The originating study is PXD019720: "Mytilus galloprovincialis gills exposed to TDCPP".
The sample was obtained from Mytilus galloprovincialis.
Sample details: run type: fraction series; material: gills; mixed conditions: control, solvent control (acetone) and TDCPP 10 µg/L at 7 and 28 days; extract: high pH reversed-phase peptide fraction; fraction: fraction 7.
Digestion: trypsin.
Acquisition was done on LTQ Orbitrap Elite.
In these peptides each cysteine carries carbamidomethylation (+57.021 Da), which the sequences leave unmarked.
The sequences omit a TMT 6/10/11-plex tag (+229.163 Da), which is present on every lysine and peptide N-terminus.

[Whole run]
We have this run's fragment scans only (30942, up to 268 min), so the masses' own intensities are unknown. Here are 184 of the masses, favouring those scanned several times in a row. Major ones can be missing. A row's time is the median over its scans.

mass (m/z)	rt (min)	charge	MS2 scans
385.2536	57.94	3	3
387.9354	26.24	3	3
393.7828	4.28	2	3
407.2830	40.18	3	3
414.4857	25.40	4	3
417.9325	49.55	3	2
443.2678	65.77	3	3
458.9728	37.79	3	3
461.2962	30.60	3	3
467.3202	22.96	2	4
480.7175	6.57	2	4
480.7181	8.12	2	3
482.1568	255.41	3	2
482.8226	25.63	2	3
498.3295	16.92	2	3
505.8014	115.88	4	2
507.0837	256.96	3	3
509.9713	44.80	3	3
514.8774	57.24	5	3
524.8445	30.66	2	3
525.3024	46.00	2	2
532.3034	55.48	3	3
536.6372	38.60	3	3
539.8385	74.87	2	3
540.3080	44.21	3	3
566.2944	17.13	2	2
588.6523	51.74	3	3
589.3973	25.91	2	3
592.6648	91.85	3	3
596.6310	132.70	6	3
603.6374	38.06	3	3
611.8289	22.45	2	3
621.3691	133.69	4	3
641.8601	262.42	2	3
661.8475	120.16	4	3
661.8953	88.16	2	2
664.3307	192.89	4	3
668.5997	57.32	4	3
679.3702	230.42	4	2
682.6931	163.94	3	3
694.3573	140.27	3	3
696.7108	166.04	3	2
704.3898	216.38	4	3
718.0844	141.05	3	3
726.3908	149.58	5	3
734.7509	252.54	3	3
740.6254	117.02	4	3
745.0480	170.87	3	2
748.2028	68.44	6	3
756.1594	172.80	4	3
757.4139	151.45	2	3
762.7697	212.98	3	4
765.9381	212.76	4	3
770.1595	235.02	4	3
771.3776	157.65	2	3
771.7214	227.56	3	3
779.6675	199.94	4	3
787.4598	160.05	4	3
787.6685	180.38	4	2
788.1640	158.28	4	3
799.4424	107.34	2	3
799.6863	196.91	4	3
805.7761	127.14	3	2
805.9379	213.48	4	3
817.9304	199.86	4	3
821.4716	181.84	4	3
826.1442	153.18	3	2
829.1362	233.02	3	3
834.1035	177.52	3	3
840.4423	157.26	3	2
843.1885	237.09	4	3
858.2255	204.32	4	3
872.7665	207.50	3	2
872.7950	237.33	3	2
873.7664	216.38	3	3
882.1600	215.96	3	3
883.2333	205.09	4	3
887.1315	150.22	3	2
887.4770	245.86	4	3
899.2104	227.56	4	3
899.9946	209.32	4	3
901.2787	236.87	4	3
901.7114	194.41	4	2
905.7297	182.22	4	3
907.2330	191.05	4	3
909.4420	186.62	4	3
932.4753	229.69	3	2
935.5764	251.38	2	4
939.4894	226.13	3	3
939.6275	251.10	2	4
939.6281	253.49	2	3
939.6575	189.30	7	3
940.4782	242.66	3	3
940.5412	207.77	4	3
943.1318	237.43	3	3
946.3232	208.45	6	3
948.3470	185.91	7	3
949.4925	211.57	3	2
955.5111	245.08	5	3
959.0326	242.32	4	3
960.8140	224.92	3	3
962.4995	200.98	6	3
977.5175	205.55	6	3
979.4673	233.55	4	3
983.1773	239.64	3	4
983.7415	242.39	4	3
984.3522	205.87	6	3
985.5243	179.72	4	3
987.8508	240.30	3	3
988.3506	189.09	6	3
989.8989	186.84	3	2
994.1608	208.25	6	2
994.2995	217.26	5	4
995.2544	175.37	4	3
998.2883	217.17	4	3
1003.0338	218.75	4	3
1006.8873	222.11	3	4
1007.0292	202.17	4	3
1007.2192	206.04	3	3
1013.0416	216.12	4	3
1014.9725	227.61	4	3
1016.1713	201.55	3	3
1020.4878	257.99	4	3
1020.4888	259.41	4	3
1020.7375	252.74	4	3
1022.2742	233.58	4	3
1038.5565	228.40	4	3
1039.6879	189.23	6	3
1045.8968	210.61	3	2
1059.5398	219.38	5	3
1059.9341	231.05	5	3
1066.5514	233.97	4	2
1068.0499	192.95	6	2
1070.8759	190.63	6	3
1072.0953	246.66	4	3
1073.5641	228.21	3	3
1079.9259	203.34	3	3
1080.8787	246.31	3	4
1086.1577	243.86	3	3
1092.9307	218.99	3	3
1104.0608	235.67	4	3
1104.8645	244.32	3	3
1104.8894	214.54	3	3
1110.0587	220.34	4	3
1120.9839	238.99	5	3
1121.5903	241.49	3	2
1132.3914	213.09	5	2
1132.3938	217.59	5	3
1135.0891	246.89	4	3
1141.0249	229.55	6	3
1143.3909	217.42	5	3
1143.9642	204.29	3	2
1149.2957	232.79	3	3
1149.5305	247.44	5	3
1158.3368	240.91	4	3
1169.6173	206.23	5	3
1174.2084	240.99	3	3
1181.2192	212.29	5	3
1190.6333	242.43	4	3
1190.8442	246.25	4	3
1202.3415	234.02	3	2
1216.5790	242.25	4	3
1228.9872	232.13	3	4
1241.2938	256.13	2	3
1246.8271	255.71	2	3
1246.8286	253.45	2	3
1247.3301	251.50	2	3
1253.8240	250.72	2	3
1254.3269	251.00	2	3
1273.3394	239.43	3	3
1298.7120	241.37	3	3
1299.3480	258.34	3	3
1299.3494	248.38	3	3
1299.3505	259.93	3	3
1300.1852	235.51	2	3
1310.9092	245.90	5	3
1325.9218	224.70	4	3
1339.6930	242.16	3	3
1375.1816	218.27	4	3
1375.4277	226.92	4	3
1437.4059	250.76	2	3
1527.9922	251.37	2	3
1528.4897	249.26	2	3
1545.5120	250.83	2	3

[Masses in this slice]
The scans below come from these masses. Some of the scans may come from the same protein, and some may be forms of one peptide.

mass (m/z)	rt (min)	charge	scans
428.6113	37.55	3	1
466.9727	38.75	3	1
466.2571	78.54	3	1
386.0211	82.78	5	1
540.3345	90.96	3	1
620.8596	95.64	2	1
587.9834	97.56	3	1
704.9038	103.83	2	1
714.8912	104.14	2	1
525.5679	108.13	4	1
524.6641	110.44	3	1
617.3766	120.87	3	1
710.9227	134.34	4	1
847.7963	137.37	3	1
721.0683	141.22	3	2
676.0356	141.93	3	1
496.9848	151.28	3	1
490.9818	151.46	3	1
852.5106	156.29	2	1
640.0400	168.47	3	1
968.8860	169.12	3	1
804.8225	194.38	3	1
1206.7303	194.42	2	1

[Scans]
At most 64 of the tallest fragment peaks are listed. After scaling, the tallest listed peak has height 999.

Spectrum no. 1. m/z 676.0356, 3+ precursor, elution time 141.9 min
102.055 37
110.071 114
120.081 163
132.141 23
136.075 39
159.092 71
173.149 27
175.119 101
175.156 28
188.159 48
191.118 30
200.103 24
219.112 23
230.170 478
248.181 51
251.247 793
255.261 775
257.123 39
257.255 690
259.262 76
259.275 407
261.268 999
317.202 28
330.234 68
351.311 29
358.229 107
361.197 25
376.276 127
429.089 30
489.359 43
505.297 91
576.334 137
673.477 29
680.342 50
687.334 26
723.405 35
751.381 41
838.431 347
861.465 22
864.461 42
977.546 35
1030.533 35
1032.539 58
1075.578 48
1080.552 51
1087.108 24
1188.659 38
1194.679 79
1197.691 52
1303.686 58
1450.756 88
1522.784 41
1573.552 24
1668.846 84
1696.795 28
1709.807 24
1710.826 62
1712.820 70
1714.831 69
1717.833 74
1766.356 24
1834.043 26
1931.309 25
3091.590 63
Ranking:
1) QFAFDLENNKWR | 99%
From: Uncharacterized protein (MGAL_10B030363, A0A8B6CPB8)
Annotated peaks:
* 102.055 = imm. E
* 120.081 = imm. F
* 159.092 = imm. W
* 175.119 = y1
* 230.170 = intact tag
* 330.234 = a1
* 358.229 = b1
* 361.197 = y2
* 505.297 = b2
* 576.334 = b3
* 723.405 = b4
* 838.431 = b5
* 1075.578 = y6
* 1080.552 = b7
* 1188.659 = y7
* 1303.686 = y8
* 1450.756 = y9
* 1668.846 = y11

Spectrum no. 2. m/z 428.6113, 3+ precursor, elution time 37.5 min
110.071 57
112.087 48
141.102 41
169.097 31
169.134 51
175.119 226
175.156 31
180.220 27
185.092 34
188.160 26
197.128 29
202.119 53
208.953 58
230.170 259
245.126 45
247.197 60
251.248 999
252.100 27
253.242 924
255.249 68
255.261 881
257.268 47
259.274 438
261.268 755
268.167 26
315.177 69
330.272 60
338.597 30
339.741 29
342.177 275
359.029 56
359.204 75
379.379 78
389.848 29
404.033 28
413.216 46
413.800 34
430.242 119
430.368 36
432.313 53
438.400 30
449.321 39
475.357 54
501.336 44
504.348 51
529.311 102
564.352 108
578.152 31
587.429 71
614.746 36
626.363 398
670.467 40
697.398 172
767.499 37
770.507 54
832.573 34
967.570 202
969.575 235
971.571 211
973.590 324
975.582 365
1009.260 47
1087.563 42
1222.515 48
Ranking:
1) KAPVAPSR | 99%
From: CCDC81 HU domain-containing protein (MGAL_10B040399, A0A8B6F3E2)
Annotated peaks:
* 112.087 = imm. R-NH3
* 175.119 = y1
* 230.170 = intact tag
* 245.126 = y2-NH3
* 342.177 = y3-NH3
* 359.204 = y3
* 413.216 = y4-NH3
* 430.242 = y4
* 529.311 = y5
* 587.429 = b1
* 626.363 = y6
* 697.398 = y7

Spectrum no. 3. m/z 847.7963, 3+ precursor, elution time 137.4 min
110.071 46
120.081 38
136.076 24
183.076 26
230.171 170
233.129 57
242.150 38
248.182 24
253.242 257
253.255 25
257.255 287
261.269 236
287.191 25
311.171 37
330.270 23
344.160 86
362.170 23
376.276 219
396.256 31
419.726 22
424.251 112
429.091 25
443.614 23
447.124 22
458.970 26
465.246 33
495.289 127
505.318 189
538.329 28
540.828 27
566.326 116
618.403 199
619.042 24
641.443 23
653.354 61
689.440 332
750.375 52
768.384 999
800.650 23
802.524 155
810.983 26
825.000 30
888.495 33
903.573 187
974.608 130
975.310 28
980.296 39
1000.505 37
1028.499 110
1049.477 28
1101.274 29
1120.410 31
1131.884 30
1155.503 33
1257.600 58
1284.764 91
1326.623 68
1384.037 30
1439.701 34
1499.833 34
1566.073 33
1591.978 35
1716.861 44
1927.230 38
Ranking:
1) GHAASDPYTAGS(-h2o)LQATLALEK | 85%
2) anything else | 15%
From: Putative C1q domain containing protein MgC1q8 (MgC1q8, F0V445)
Annotated peaks:
* 110.071 = imm. H
* 136.076 = imm. Y
* 230.171 = intact tag
* 242.150 = int(LQ)
* 287.191 = b1
* 311.171 = int(S(-h2o)LQ)
* 344.160 = int(PYT-H2O)
* 362.170 = int(PYT)
* 376.276 = y1
* 396.256 = a2
* 424.251 = b2
* 495.289 = b3
* 505.318 = y2
* 538.329 = a4
* 566.326 = b4
* 618.403 = y3
* 653.354 = b5
* 689.440 = y4
* 750.375 = b6-H2O
* 768.384 = b6
* 802.524 = y5
* 903.573 = y6
* 974.608 = y7
* 1000.505 = a8
* 1028.499 = b8
* 1257.600 = b11
* 1284.764 = y10
* 1326.623 = b12
* 1439.701 = b13

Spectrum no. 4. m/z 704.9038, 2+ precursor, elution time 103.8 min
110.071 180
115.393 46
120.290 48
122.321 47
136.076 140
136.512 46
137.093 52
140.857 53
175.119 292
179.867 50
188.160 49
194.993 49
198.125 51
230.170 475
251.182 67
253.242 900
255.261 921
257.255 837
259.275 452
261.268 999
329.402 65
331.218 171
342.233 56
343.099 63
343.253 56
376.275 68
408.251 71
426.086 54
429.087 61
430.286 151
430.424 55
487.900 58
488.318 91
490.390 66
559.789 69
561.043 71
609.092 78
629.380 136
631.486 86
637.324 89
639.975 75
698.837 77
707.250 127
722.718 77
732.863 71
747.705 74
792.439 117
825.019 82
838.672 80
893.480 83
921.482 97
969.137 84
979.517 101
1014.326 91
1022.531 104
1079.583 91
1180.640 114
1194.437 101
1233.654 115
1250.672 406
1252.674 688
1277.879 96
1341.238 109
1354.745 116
Ranking:
1) TVAQYETVIR | 90%
From: Centrosomal protein CEP135 (MGAL_10B079780, A0A8B6DNA3)
Annotated peaks:
* 136.076 = imm. Y
* 175.119 = y1
* 230.170 = intact tag
* 331.218 = b1
* 430.286 = b2
* 488.318 = y4
* 629.380 = b4
* 792.439 = b5
* 921.482 = b6
* 979.517 = y8
* 1022.531 = b7

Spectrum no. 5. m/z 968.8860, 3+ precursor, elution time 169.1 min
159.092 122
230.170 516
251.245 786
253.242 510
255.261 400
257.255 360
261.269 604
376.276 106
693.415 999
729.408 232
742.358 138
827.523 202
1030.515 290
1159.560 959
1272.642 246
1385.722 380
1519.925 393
Ranking:
1) LGSQNWDEILPSTALKPGYK | 90%
From: Allantoate amidinohydrolase (MGAL_10B013407, A0A8B6HRT0)
Annotated peaks:
* 159.092 = imm. W
* 230.170 = intact tag
* 376.276 = y1
* 693.415 = y4
* 729.408 = b5
* 827.523 = int(PSTALK)
* 1030.515 = b7
* 1159.560 = b8
* 1272.642 = b9
* 1385.722 = b10
* 1519.925 = y10

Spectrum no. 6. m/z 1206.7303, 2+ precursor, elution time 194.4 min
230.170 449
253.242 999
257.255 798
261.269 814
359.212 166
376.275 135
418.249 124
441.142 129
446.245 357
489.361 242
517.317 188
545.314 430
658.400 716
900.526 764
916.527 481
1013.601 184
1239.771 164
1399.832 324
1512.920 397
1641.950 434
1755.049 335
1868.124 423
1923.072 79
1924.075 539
Ranking:
1) ESVLIEILLTRPNTDIK | 99%
From: Annexin (MGAL_10B036315, A0A8B6HKX6)
Annotated peaks:
* 230.170 = intact tag
* 359.212 = b1
* 376.275 = y1
* 418.249 = a2
* 446.245 = b2
* 489.361 = y2
* 517.317 = a3
* 545.314 = b3
* 658.400 = b4
* 900.526 = b6
* 916.527 = y6
* 1013.601 = b7
* 1239.771 = b9
* 1399.832 = y10
* 1512.920 = y11
* 1641.950 = y12
* 1755.049 = y13
* 1868.124 = y14
* 1924.075 = b15

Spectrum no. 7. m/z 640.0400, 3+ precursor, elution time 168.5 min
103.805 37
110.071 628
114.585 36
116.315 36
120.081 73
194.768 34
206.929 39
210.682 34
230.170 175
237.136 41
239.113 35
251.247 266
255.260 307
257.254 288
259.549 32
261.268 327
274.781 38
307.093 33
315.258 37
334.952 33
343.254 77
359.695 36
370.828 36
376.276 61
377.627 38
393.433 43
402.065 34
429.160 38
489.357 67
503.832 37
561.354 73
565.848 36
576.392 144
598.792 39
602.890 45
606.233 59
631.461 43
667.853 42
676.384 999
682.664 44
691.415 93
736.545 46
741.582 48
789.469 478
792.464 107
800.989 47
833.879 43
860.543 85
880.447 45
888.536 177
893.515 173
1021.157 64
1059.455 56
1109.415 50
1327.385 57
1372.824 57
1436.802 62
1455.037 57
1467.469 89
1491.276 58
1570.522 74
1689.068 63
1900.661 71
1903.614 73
Ranking:
1) LFADLVHTTDSLK | 99%
From: Centrosomal protein CEP135 (MGAL_10B079780, A0A8B6DNA3)
Annotated peaks:
* 110.071 = imm. H
* 120.081 = imm. F
* 230.170 = intact tag
* 237.136 = int(VH)
* 239.113 = int(HT)
* 315.258 = a1
* 343.254 = b1
* 376.276 = y1
* 489.357 = y2
* 561.354 = b3
* 576.392 = y3
* 676.384 = b4
* 691.415 = y4
* 789.469 = b5
* 792.464 = y5
* 860.543 = a6
* 888.536 = b6
* 893.515 = y6

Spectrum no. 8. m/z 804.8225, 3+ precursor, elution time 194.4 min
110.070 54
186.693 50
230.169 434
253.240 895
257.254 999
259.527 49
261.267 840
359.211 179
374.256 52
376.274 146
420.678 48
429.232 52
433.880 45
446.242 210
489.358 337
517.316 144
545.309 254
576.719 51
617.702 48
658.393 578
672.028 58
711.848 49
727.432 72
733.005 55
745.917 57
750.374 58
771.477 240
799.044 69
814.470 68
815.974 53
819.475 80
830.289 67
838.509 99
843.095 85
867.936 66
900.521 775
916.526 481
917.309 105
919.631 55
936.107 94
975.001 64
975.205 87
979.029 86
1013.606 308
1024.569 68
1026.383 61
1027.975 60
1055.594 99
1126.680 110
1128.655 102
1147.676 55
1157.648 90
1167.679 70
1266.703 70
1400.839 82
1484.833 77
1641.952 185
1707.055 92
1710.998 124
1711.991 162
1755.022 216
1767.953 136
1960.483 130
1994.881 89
The same neutral mass as scan 6, in a different charge state and at about the same time. Shared peaks include that scan's b3, b4, b6, b7, y1, y2, y6 and y12.
Ranking:
1) ESVLIEILLTRPNTDIK | 99%
From: Annexin (MGAL_10B036315, A0A8B6HKX6)
Annotated peaks:
* 230.169 = intact tag
* 359.211 = b1
* 376.274 = y1
* 446.242 = b2
* 489.358 = y2
* 517.316 = a3
* 545.309 = b3
* 658.393 = b4
* 771.477 = b5
* 819.475 = y5
* 900.521 = b6
* 916.526 = y6
* 1013.606 = b7
* 1055.594 = y7-NH3
* 1126.680 = b8
* 1641.952 = y12

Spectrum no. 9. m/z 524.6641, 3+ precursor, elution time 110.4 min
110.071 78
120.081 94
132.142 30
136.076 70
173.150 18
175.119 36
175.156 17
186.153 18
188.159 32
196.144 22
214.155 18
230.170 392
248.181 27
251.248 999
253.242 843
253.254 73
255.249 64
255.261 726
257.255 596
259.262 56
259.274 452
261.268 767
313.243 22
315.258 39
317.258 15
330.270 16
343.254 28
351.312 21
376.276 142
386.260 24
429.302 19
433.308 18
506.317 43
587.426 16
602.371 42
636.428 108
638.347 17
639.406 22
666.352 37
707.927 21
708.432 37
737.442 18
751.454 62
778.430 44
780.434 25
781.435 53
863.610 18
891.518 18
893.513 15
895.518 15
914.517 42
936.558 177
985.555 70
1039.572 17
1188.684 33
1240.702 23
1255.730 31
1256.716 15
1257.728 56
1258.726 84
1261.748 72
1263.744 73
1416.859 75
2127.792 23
Ranking:
1) KAYDLFK | 90%
From: CCDC81 HU domain-containing protein (MGAL_10B040399, A0A8B6F3E2)
Annotated peaks:
* 120.081 = imm. F
* 136.076 = imm. Y
* 230.170 = intact tag
* 376.276 = y1
* 506.317 = y2-NH3
* 587.426 = b1
* 636.428 = y3
* 751.454 = y4
* 914.517 = y5
* 936.558 = b4
* 985.555 = y6

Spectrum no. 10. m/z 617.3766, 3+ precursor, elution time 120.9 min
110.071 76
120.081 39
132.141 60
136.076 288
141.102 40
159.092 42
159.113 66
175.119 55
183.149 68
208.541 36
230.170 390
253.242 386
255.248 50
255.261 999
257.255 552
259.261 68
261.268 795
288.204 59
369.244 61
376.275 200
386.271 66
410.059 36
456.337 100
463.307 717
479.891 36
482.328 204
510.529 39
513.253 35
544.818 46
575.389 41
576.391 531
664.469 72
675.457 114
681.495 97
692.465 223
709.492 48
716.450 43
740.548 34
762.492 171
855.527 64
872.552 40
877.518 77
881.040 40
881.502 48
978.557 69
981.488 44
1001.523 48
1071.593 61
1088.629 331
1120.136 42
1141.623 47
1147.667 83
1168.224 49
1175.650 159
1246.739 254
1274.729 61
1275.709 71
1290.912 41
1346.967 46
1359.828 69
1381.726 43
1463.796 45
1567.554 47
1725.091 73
Ranking:
1) RLPIYTDSVISK | 99%
From: Myosin heavy chain 6/7 (MGAL_10B042719, A0A8B6H7X6)
Annotated peaks:
* 136.076 = imm. Y
* 230.170 = intact tag
* 376.275 = y1
* 386.271 = b1
* 463.307 = y2
* 482.328 = b2-NH3
* 544.818 = b7^2
* 576.391 = y3
* 675.457 = y4
* 681.495 = a4
* 692.465 = b4-NH3
* 709.492 = b4
* 762.492 = y5
* 855.527 = b5-NH3
* 872.552 = b5
* 877.518 = y6
* 978.557 = y7
* 1071.593 = b7-NH3
* 1088.629 = b7
* 1141.623 = y8
* 1147.667 = a8
* 1175.650 = b8
* 1246.739 = a9
* 1274.729 = b9

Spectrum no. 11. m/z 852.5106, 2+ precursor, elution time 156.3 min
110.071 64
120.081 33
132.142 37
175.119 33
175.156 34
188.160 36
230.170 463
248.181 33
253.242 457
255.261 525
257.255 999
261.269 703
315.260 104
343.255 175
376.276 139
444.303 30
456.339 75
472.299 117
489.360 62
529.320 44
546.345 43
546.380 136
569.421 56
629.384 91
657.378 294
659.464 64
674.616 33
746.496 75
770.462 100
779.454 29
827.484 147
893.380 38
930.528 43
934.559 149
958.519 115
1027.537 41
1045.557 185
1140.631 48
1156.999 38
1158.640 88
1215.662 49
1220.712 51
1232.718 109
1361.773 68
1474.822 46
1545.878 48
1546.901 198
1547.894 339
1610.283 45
Ranking:
1) LASYFFSILGK | 65%
2) LASYFFSIGLK | 15%
3) anything else | 20%
From: Sulfotransferase domain-containing protein (MGAL_10B000678, A0A8B6GSQ8), if the peptide is right
Annotated peaks for the first candidate:
* 120.081 = imm. F
* 230.170 = intact tag
* 315.260 = a1
* 343.255 = b1
* 376.276 = y1
* 546.380 = y3
* 659.464 = y4
* 746.496 = y5
* 930.528 = a6
* 958.519 = b6
* 1027.537 = b7-H2O
* 1045.557 = b7
* 1140.631 = b8-H2O
* 1158.640 = b8
* 1361.773 = y10

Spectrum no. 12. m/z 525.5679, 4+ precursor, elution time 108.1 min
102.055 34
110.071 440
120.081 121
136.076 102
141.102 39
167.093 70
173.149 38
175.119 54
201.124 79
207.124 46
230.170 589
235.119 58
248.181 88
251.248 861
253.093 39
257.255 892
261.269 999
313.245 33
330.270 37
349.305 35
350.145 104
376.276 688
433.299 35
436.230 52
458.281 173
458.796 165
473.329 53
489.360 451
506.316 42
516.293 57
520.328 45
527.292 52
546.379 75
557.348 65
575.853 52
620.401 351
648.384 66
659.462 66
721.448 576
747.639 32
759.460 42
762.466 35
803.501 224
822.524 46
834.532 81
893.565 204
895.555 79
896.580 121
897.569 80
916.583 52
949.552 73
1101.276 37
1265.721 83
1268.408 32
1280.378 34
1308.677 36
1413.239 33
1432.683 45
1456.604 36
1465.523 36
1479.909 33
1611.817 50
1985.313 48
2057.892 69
Ranking:
1) KSELPHDITMIK | 99%
From: Uncharacterized protein (MGAL_10B066858, A0A8B6HH42)
Annotated peaks:
* 102.055 = imm. E
* 110.071 = imm. H
* 230.170 = intact tag
* 350.145 = int(PHD)
* 376.276 = y1
* 458.796 = b4^2
* 489.360 = y2
* 575.853 = b6^2
* 620.401 = y3
* 721.448 = y4
* 803.501 = b3
* 834.532 = y5
* 916.583 = b4
* 949.552 = y6
* 1265.721 = b7

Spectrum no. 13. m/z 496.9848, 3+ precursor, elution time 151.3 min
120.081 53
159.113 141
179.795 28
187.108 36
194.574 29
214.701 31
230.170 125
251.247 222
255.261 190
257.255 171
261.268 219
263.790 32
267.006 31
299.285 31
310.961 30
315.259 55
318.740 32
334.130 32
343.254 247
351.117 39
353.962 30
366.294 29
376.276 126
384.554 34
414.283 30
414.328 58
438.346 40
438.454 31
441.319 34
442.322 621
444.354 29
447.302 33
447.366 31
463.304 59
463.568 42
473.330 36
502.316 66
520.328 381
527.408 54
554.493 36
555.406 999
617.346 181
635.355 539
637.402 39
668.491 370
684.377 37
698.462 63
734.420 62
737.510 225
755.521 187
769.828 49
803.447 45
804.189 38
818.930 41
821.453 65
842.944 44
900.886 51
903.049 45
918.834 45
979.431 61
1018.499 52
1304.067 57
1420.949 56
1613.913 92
Ranking:
1) LVLISVDGSK | 99%
From: UspA domain-containing protein (MGAL_10B076324, A0A8B6H6V5)
Annotated peaks:
* 159.113 = int(SV-CO)
* 187.108 = int(SV)
* 230.170 = intact tag
* 315.259 = a1
* 343.254 = b1
* 376.276 = y1
* 414.328 = a2
* 442.322 = b2
* 463.304 = y2
* 502.316 = y3-H2O
* 520.328 = y3
* 527.408 = a3
* 555.406 = b3
* 617.346 = y4-H2O
* 635.355 = y4
* 668.491 = b4
* 734.420 = y5
* 737.510 = b5-H2O
* 755.521 = b5
* 803.447 = y6-H2O
* 821.453 = y6

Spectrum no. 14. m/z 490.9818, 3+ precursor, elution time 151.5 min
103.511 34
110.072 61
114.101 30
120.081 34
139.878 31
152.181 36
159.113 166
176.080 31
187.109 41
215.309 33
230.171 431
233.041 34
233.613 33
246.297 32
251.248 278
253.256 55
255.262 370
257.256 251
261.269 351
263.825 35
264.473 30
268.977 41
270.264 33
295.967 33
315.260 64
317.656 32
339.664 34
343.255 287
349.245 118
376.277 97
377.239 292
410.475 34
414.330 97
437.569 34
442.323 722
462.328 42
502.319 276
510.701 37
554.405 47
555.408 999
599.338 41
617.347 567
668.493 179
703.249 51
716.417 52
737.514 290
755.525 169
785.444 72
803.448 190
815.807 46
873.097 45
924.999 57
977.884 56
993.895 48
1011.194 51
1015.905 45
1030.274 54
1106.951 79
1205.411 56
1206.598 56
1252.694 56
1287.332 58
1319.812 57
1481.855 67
Against scan 13, this peptide measures about 18.01 Da lighter. Recurring here: that scan's b1, b2, b3, b4, b5 and y1. Shifted by that mass: that scan's y3 to 502.319, y4 to 617.347, y5 to 716.417, y6 to 803.448.
Ranking:
1) LVLISVDGS(-h2o)K | 85%
2) anything else | 15%
From: UspA domain-containing protein (MGAL_10B076324, A0A8B6H6V5)
Annotated peaks:
* 159.113 = int(SV-CO)
* 187.109 = int(SV)
* 230.171 = intact tag
* 315.260 = a1
* 343.255 = b1
* 376.277 = y1
* 414.330 = a2
* 442.323 = b2
* 502.319 = y3
* 555.408 = b3
* 599.338 = y4-H2O
* 617.347 = y4
* 668.493 = b4
* 716.417 = y5
* 737.514 = b5-H2O
* 755.525 = b5
* 785.444 = y6-H2O
* 803.448 = y6

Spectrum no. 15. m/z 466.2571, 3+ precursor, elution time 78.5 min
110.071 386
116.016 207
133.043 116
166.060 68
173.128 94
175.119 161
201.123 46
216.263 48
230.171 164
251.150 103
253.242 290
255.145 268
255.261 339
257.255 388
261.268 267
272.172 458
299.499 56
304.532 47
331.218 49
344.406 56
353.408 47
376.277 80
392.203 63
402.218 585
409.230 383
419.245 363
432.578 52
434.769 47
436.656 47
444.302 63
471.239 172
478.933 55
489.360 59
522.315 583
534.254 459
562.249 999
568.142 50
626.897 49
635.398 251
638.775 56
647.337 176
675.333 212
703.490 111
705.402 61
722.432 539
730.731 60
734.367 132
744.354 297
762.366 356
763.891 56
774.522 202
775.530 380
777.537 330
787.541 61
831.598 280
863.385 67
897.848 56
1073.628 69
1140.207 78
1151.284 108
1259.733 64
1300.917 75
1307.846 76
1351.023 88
Ranking:
1) GDCISIIHPR | 99%
From: Putative C1q domain containing protein MgC1q8 (MgC1q8, F0V445)
Annotated peaks:
* 110.071 = imm. H
* 133.043 = imm. C(cam)
* 173.128 = int(IS-CO)
* 175.119 = y1
* 201.123 = int(IS)
* 230.171 = intact tag
* 251.150 = int(IH)
* 255.145 = y2-NH3
* 272.172 = y2
* 392.203 = y3-NH3
* 402.218 = b2
* 409.230 = y3
* 522.315 = y4
* 534.254 = a3
* 562.249 = b3
* 635.398 = y5
* 647.337 = a4
* 675.333 = b4
* 705.402 = y6-NH3
* 722.432 = y6
* 734.367 = a5
* 744.354 = b5-H2O
* 762.366 = b5

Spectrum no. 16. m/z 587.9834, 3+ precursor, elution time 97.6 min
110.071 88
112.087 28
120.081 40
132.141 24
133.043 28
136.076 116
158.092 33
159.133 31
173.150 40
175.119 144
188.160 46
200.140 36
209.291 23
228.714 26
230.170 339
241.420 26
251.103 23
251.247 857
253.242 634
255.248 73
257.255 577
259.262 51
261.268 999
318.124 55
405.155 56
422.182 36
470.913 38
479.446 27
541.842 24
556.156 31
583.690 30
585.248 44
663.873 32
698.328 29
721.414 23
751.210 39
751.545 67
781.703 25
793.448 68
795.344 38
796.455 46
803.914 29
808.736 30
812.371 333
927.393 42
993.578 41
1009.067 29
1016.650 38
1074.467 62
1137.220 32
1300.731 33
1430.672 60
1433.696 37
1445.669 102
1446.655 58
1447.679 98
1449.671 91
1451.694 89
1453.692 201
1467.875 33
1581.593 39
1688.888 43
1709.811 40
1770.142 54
Ranking:
1) TKFDNLYSCR | 99%
From: Adenosylhomocysteinase (MGAL_10B038663, A0A8B6G4Q1)
Annotated peaks:
* 112.087 = imm. R-NH3
* 120.081 = imm. F
* 133.043 = imm. C(cam)
* 136.076 = imm. Y
* 158.092 = y1-NH3
* 175.119 = y1
* 230.170 = intact tag
* 318.124 = y2-NH3
* 405.155 = y3-NH3
* 422.182 = y3
* 585.248 = y4
* 698.328 = y5
* 795.344 = y6-NH3
* 812.371 = y6
* 927.393 = y7
* 1074.467 = y8

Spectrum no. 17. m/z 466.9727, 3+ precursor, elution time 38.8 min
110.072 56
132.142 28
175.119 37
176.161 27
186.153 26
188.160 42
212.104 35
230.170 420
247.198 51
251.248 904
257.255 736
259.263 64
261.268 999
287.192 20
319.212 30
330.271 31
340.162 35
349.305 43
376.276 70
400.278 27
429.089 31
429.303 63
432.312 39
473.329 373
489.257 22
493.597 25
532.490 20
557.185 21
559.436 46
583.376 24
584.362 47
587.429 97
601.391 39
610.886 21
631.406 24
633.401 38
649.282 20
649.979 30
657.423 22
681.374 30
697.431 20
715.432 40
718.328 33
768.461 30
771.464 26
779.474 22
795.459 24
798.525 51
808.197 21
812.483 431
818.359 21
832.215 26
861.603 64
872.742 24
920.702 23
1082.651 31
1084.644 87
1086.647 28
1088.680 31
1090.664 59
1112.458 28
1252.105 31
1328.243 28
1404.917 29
Ranking:
1) KPGGAGPK | 99%
From: non-specific serine/threonine protein kinase (MGAL_10B016856, A0A8B6GRS5)
Annotated peaks:
* 212.104 = int(PGG)
* 230.170 = intact tag
* 340.162 = int(PGGAG)
* 376.276 = y1
* 473.329 = y2
* 559.436 = a1
* 583.376 = y4-H2O
* 584.362 = y4-NH3
* 587.429 = b1
* 601.391 = y4
* 715.432 = y6
* 795.459 = y7-NH3
* 798.525 = b4
* 812.483 = y7

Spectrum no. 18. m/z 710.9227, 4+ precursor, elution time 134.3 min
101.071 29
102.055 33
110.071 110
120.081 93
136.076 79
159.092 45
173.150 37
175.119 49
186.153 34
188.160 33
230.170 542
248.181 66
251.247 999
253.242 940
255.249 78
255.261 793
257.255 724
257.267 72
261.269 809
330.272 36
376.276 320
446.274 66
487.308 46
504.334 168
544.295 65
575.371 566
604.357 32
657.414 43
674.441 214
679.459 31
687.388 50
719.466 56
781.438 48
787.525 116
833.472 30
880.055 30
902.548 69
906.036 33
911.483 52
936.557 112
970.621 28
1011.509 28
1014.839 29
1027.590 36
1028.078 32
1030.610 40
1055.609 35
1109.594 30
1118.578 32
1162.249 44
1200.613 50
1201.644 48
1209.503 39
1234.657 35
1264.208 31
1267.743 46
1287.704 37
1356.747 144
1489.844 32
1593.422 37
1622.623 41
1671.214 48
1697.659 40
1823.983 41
Ranking:
1) KAYDLFKEQQDLVAQK | 99%
From: CCDC81 HU domain-containing protein (MGAL_10B040399, A0A8B6F3E2)
Annotated peaks:
* 101.071 = imm. Q
* 102.055 = imm. E
* 120.081 = imm. F
* 136.076 = imm. Y
* 230.170 = intact tag
* 376.276 = y1
* 487.308 = y2-NH3
* 504.334 = y2
* 575.371 = y3
* 604.357 = b9^3
* 657.414 = y4-NH3
* 674.441 = y4
* 787.525 = y5
* 902.548 = y6
* 906.036 = b9^2
* 936.557 = b4
* 1027.590 = b11^2
* 1030.610 = y7
* 1287.704 = y9

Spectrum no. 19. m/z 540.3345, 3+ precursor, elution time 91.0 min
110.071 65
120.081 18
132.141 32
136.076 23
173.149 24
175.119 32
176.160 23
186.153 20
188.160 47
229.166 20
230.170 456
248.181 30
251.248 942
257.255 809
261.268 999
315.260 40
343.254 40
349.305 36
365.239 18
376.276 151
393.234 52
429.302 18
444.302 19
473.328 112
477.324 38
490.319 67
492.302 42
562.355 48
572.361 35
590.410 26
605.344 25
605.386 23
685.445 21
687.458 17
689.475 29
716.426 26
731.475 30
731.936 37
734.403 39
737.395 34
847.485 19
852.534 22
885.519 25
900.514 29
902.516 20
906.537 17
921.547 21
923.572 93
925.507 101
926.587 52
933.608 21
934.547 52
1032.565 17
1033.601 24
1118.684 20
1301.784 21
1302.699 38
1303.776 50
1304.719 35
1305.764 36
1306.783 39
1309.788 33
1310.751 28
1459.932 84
Ranking:
1) KGQIGDWK | 90%
From: Sulfotransferase domain-containing protein (MGAL_10B000678, A0A8B6GSQ8)
Annotated peaks:
* 230.170 = intact tag
* 376.276 = y1
* 562.355 = y2
* 734.403 = y4
* 847.485 = y5
* 1032.565 = y7

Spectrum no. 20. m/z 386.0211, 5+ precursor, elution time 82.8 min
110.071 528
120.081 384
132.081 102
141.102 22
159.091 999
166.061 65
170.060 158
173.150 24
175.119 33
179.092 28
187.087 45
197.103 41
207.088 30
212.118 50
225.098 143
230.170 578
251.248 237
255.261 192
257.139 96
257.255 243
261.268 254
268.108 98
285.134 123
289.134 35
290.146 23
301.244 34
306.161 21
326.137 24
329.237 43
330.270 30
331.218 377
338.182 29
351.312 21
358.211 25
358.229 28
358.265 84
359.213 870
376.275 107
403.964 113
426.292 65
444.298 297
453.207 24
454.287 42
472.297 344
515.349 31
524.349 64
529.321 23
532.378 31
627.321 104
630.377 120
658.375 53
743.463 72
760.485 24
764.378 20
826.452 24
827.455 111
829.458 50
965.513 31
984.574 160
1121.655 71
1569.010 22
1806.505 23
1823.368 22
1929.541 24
Ranking:
1) ELWFHSHIDRK | 99%
From: Tyrosine-protein kinase (MGAL_10B023883, A0A8B6DJV8)
Annotated peaks:
* 110.071 = imm. H
* 120.081 = imm. F
* 159.091 = imm. W
* 197.103 = int(HS-CO)
* 207.088 = int(HS-H2O)
* 225.098 = int(HS)
* 230.170 = intact tag
* 257.139 = int(FH-CO)
* 285.134 = int(FH)
* 331.218 = a1
* 338.182 = int(SHI)
* 358.265 = y1-H2O
* 359.213 = b1
* 376.275 = y1
* 444.298 = a2
* 453.207 = int(SHID)
* 454.287 = b2-H2O
* 472.297 = b2
* 515.349 = y2-NH3
* 532.378 = y2
* 630.377 = a3
* 658.375 = b3
* 743.463 = y4-NH3
* 760.485 = y4
* 984.574 = y6

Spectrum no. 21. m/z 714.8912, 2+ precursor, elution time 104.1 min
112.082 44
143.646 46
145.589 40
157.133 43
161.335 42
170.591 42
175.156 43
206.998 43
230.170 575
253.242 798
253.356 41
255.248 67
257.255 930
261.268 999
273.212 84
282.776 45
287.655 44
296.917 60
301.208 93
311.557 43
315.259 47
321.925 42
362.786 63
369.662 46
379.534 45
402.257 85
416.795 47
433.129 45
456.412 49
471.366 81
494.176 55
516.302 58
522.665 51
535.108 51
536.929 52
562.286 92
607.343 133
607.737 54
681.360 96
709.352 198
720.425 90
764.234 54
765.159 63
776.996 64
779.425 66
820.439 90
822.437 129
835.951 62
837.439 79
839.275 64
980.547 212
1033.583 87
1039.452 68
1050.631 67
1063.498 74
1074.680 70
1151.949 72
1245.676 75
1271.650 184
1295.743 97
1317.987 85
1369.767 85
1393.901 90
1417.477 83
Ranking:
1) ATCFIACK | 90%
From: Protease I (MGAL_10B010257, A0A8B6CBZ3)
Annotated peaks:
* 230.170 = intact tag
* 273.212 = a1
* 301.208 = b1
* 402.257 = b2
* 562.286 = b3
* 607.343 = y3
* 681.360 = a4
* 709.352 = b4
* 720.425 = y4
* 822.437 = b5

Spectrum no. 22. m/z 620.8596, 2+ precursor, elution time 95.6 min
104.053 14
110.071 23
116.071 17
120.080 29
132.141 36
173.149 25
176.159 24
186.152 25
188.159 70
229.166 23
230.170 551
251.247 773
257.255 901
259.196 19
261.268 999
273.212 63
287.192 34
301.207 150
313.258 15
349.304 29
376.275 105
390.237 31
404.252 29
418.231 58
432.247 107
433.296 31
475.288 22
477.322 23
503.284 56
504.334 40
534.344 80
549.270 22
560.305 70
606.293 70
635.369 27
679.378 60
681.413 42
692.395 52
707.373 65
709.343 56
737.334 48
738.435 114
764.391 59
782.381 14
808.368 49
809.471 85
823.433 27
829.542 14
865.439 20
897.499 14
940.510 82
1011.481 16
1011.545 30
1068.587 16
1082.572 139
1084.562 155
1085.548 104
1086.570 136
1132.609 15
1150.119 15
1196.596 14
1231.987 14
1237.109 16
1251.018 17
Ranking:
1) AMAGFGTK | 99%
From: Annexin (MGAL_10B036315, A0A8B6HKX6)
Annotated peaks:
* 104.053 = imm. M
* 120.080 = imm. F
* 230.170 = intact tag
* 273.212 = a1
* 301.207 = b1
* 376.275 = y1
* 404.252 = a2
* 432.247 = b2
* 475.288 = a3
* 477.322 = y2
* 503.284 = b3
* 534.344 = y3
* 560.305 = b4
* 679.378 = a5
* 681.413 = y4
* 707.373 = b5
* 738.435 = y5
* 764.391 = b6
* 809.471 = y6
* 865.439 = b7
* 940.510 = y7

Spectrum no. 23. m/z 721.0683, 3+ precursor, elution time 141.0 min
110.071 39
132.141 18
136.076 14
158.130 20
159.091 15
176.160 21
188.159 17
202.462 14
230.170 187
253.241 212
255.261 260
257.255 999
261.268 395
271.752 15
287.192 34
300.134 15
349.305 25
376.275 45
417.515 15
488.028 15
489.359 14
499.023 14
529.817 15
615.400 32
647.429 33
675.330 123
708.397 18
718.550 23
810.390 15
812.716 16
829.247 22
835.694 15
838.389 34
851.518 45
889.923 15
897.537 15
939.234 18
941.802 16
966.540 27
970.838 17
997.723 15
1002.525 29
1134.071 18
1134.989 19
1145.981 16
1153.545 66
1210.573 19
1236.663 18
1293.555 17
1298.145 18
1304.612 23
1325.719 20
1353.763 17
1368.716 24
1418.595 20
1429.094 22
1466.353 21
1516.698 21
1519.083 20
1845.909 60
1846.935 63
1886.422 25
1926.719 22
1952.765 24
Ranking:
1) GWSDYKDGFGTLK | 90%
From: Fibrinogen-related protein 6 (FREP6, E6ZCD8)
Annotated peaks:
* 136.076 = imm. Y
* 159.091 = imm. W
* 230.170 = intact tag
* 287.192 = b1
* 376.275 = y1
* 489.359 = y2
* 647.429 = y4
* 675.330 = b4
* 838.389 = b5
* 851.518 = y6
* 966.540 = y7

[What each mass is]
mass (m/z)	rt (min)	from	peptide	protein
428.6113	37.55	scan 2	KAPVAPSR	CCDC81 HU domain-containing protein (A0A8B6F3E2)
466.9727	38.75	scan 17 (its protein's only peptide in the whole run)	KPGGAGPK	non-specific serine/threonine protein kinase (A0A8B6GRS5) (rests on one peptide)
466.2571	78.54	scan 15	GDCISIIHPR	MgC1q8
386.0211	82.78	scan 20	ELWFHSHIDRK	Tyrosine-protein kinase (A0A8B6DJV8)
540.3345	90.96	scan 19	KGQIGDWK	Sulfotransferase domain-containing protein (A0A8B6GSQ8)
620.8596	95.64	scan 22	AMAGFGTK	Annexin (A0A8B6HKX6)
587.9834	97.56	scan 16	TKFDNLYSCR	Adenosylhomocysteinase (A0A8B6G4Q1)
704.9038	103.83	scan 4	TVAQYETVIR	Centrosomal protein CEP135 (A0A8B6DNA3)
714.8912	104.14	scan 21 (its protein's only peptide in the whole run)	ATCFIACK	Protease I (A0A8B6CBZ3) (rests on one peptide)
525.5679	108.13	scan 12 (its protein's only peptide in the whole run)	KSELPHDITMIK	Uncharacterized protein (A0A8B6HH42) (rests on one peptide)
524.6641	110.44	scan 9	KAYDLFK	CCDC81 HU domain-containing protein (A0A8B6F3E2)
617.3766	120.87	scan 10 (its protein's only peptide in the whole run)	RLPIYTDSVISK	Myosin heavy chain 6/7 (A0A8B6H7X6) (rests on one peptide)
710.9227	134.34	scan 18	KAYDLFKEQQDLVAQK	CCDC81 HU domain-containing protein (A0A8B6F3E2)
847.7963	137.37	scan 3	GHAASDPYTAGS(-h2o)LQATLALEK	MgC1q8
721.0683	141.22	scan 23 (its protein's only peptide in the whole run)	GWSDYKDGFGTLK	FREP6 (rests on one peptide)
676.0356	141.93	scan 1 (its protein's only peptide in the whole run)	QFAFDLENNKWR	Uncharacterized protein (A0A8B6CPB8) (rests on one peptide)
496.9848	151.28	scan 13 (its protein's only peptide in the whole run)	LVLISVDGSK	UspA domain-containing protein (A0A8B6H6V5) (rests on one peptide)
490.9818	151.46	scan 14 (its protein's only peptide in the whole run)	LVLISVDGS(-h2o)K	UspA domain-containing protein (A0A8B6H6V5) (rests on one peptide)
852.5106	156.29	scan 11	LASYFFSILGK (uncertain)	Sulfotransferase domain-containing protein (A0A8B6GSQ8), if the peptide is right
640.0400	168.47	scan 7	LFADLVHTTDSLK	Centrosomal protein CEP135 (A0A8B6DNA3)
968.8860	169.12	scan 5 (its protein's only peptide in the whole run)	LGSQNWDEILPSTALKPGYK	Allantoate amidinohydrolase (A0A8B6HRT0) (rests on one peptide)
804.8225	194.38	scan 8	ESVLIEILLTRPNTDIK	Annexin (A0A8B6HKX6)
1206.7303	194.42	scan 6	ESVLIEILLTRPNTDIK	Annexin (A0A8B6HKX6)

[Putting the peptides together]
- Scans 2, 9 and 18: 3 peptides of CCDC81 HU domain-containing protein (MGAL_10B040399, A0A8B6F3E2). These scans cover residues 200-207 and 577-592 of its 704 residues.
- Scans 3 and 15: 2 peptides of Putative C1q domain containing protein MgC1q8 (MgC1q8, F0V445). These scans cover residues 151-181 of its 199 residues.
- Scans 4 and 7: 2 peptides of Centrosomal protein CEP135 (MGAL_10B079780, A0A8B6DNA3). These scans cover residues 40-52 and 525-534 of its 566 residues.
- Scans 6, 8 and 22: 2 peptides of Annexin (MGAL_10B036315, A0A8B6HKX6). These scans cover residues 8-24 and 173-180 of its 233 residues.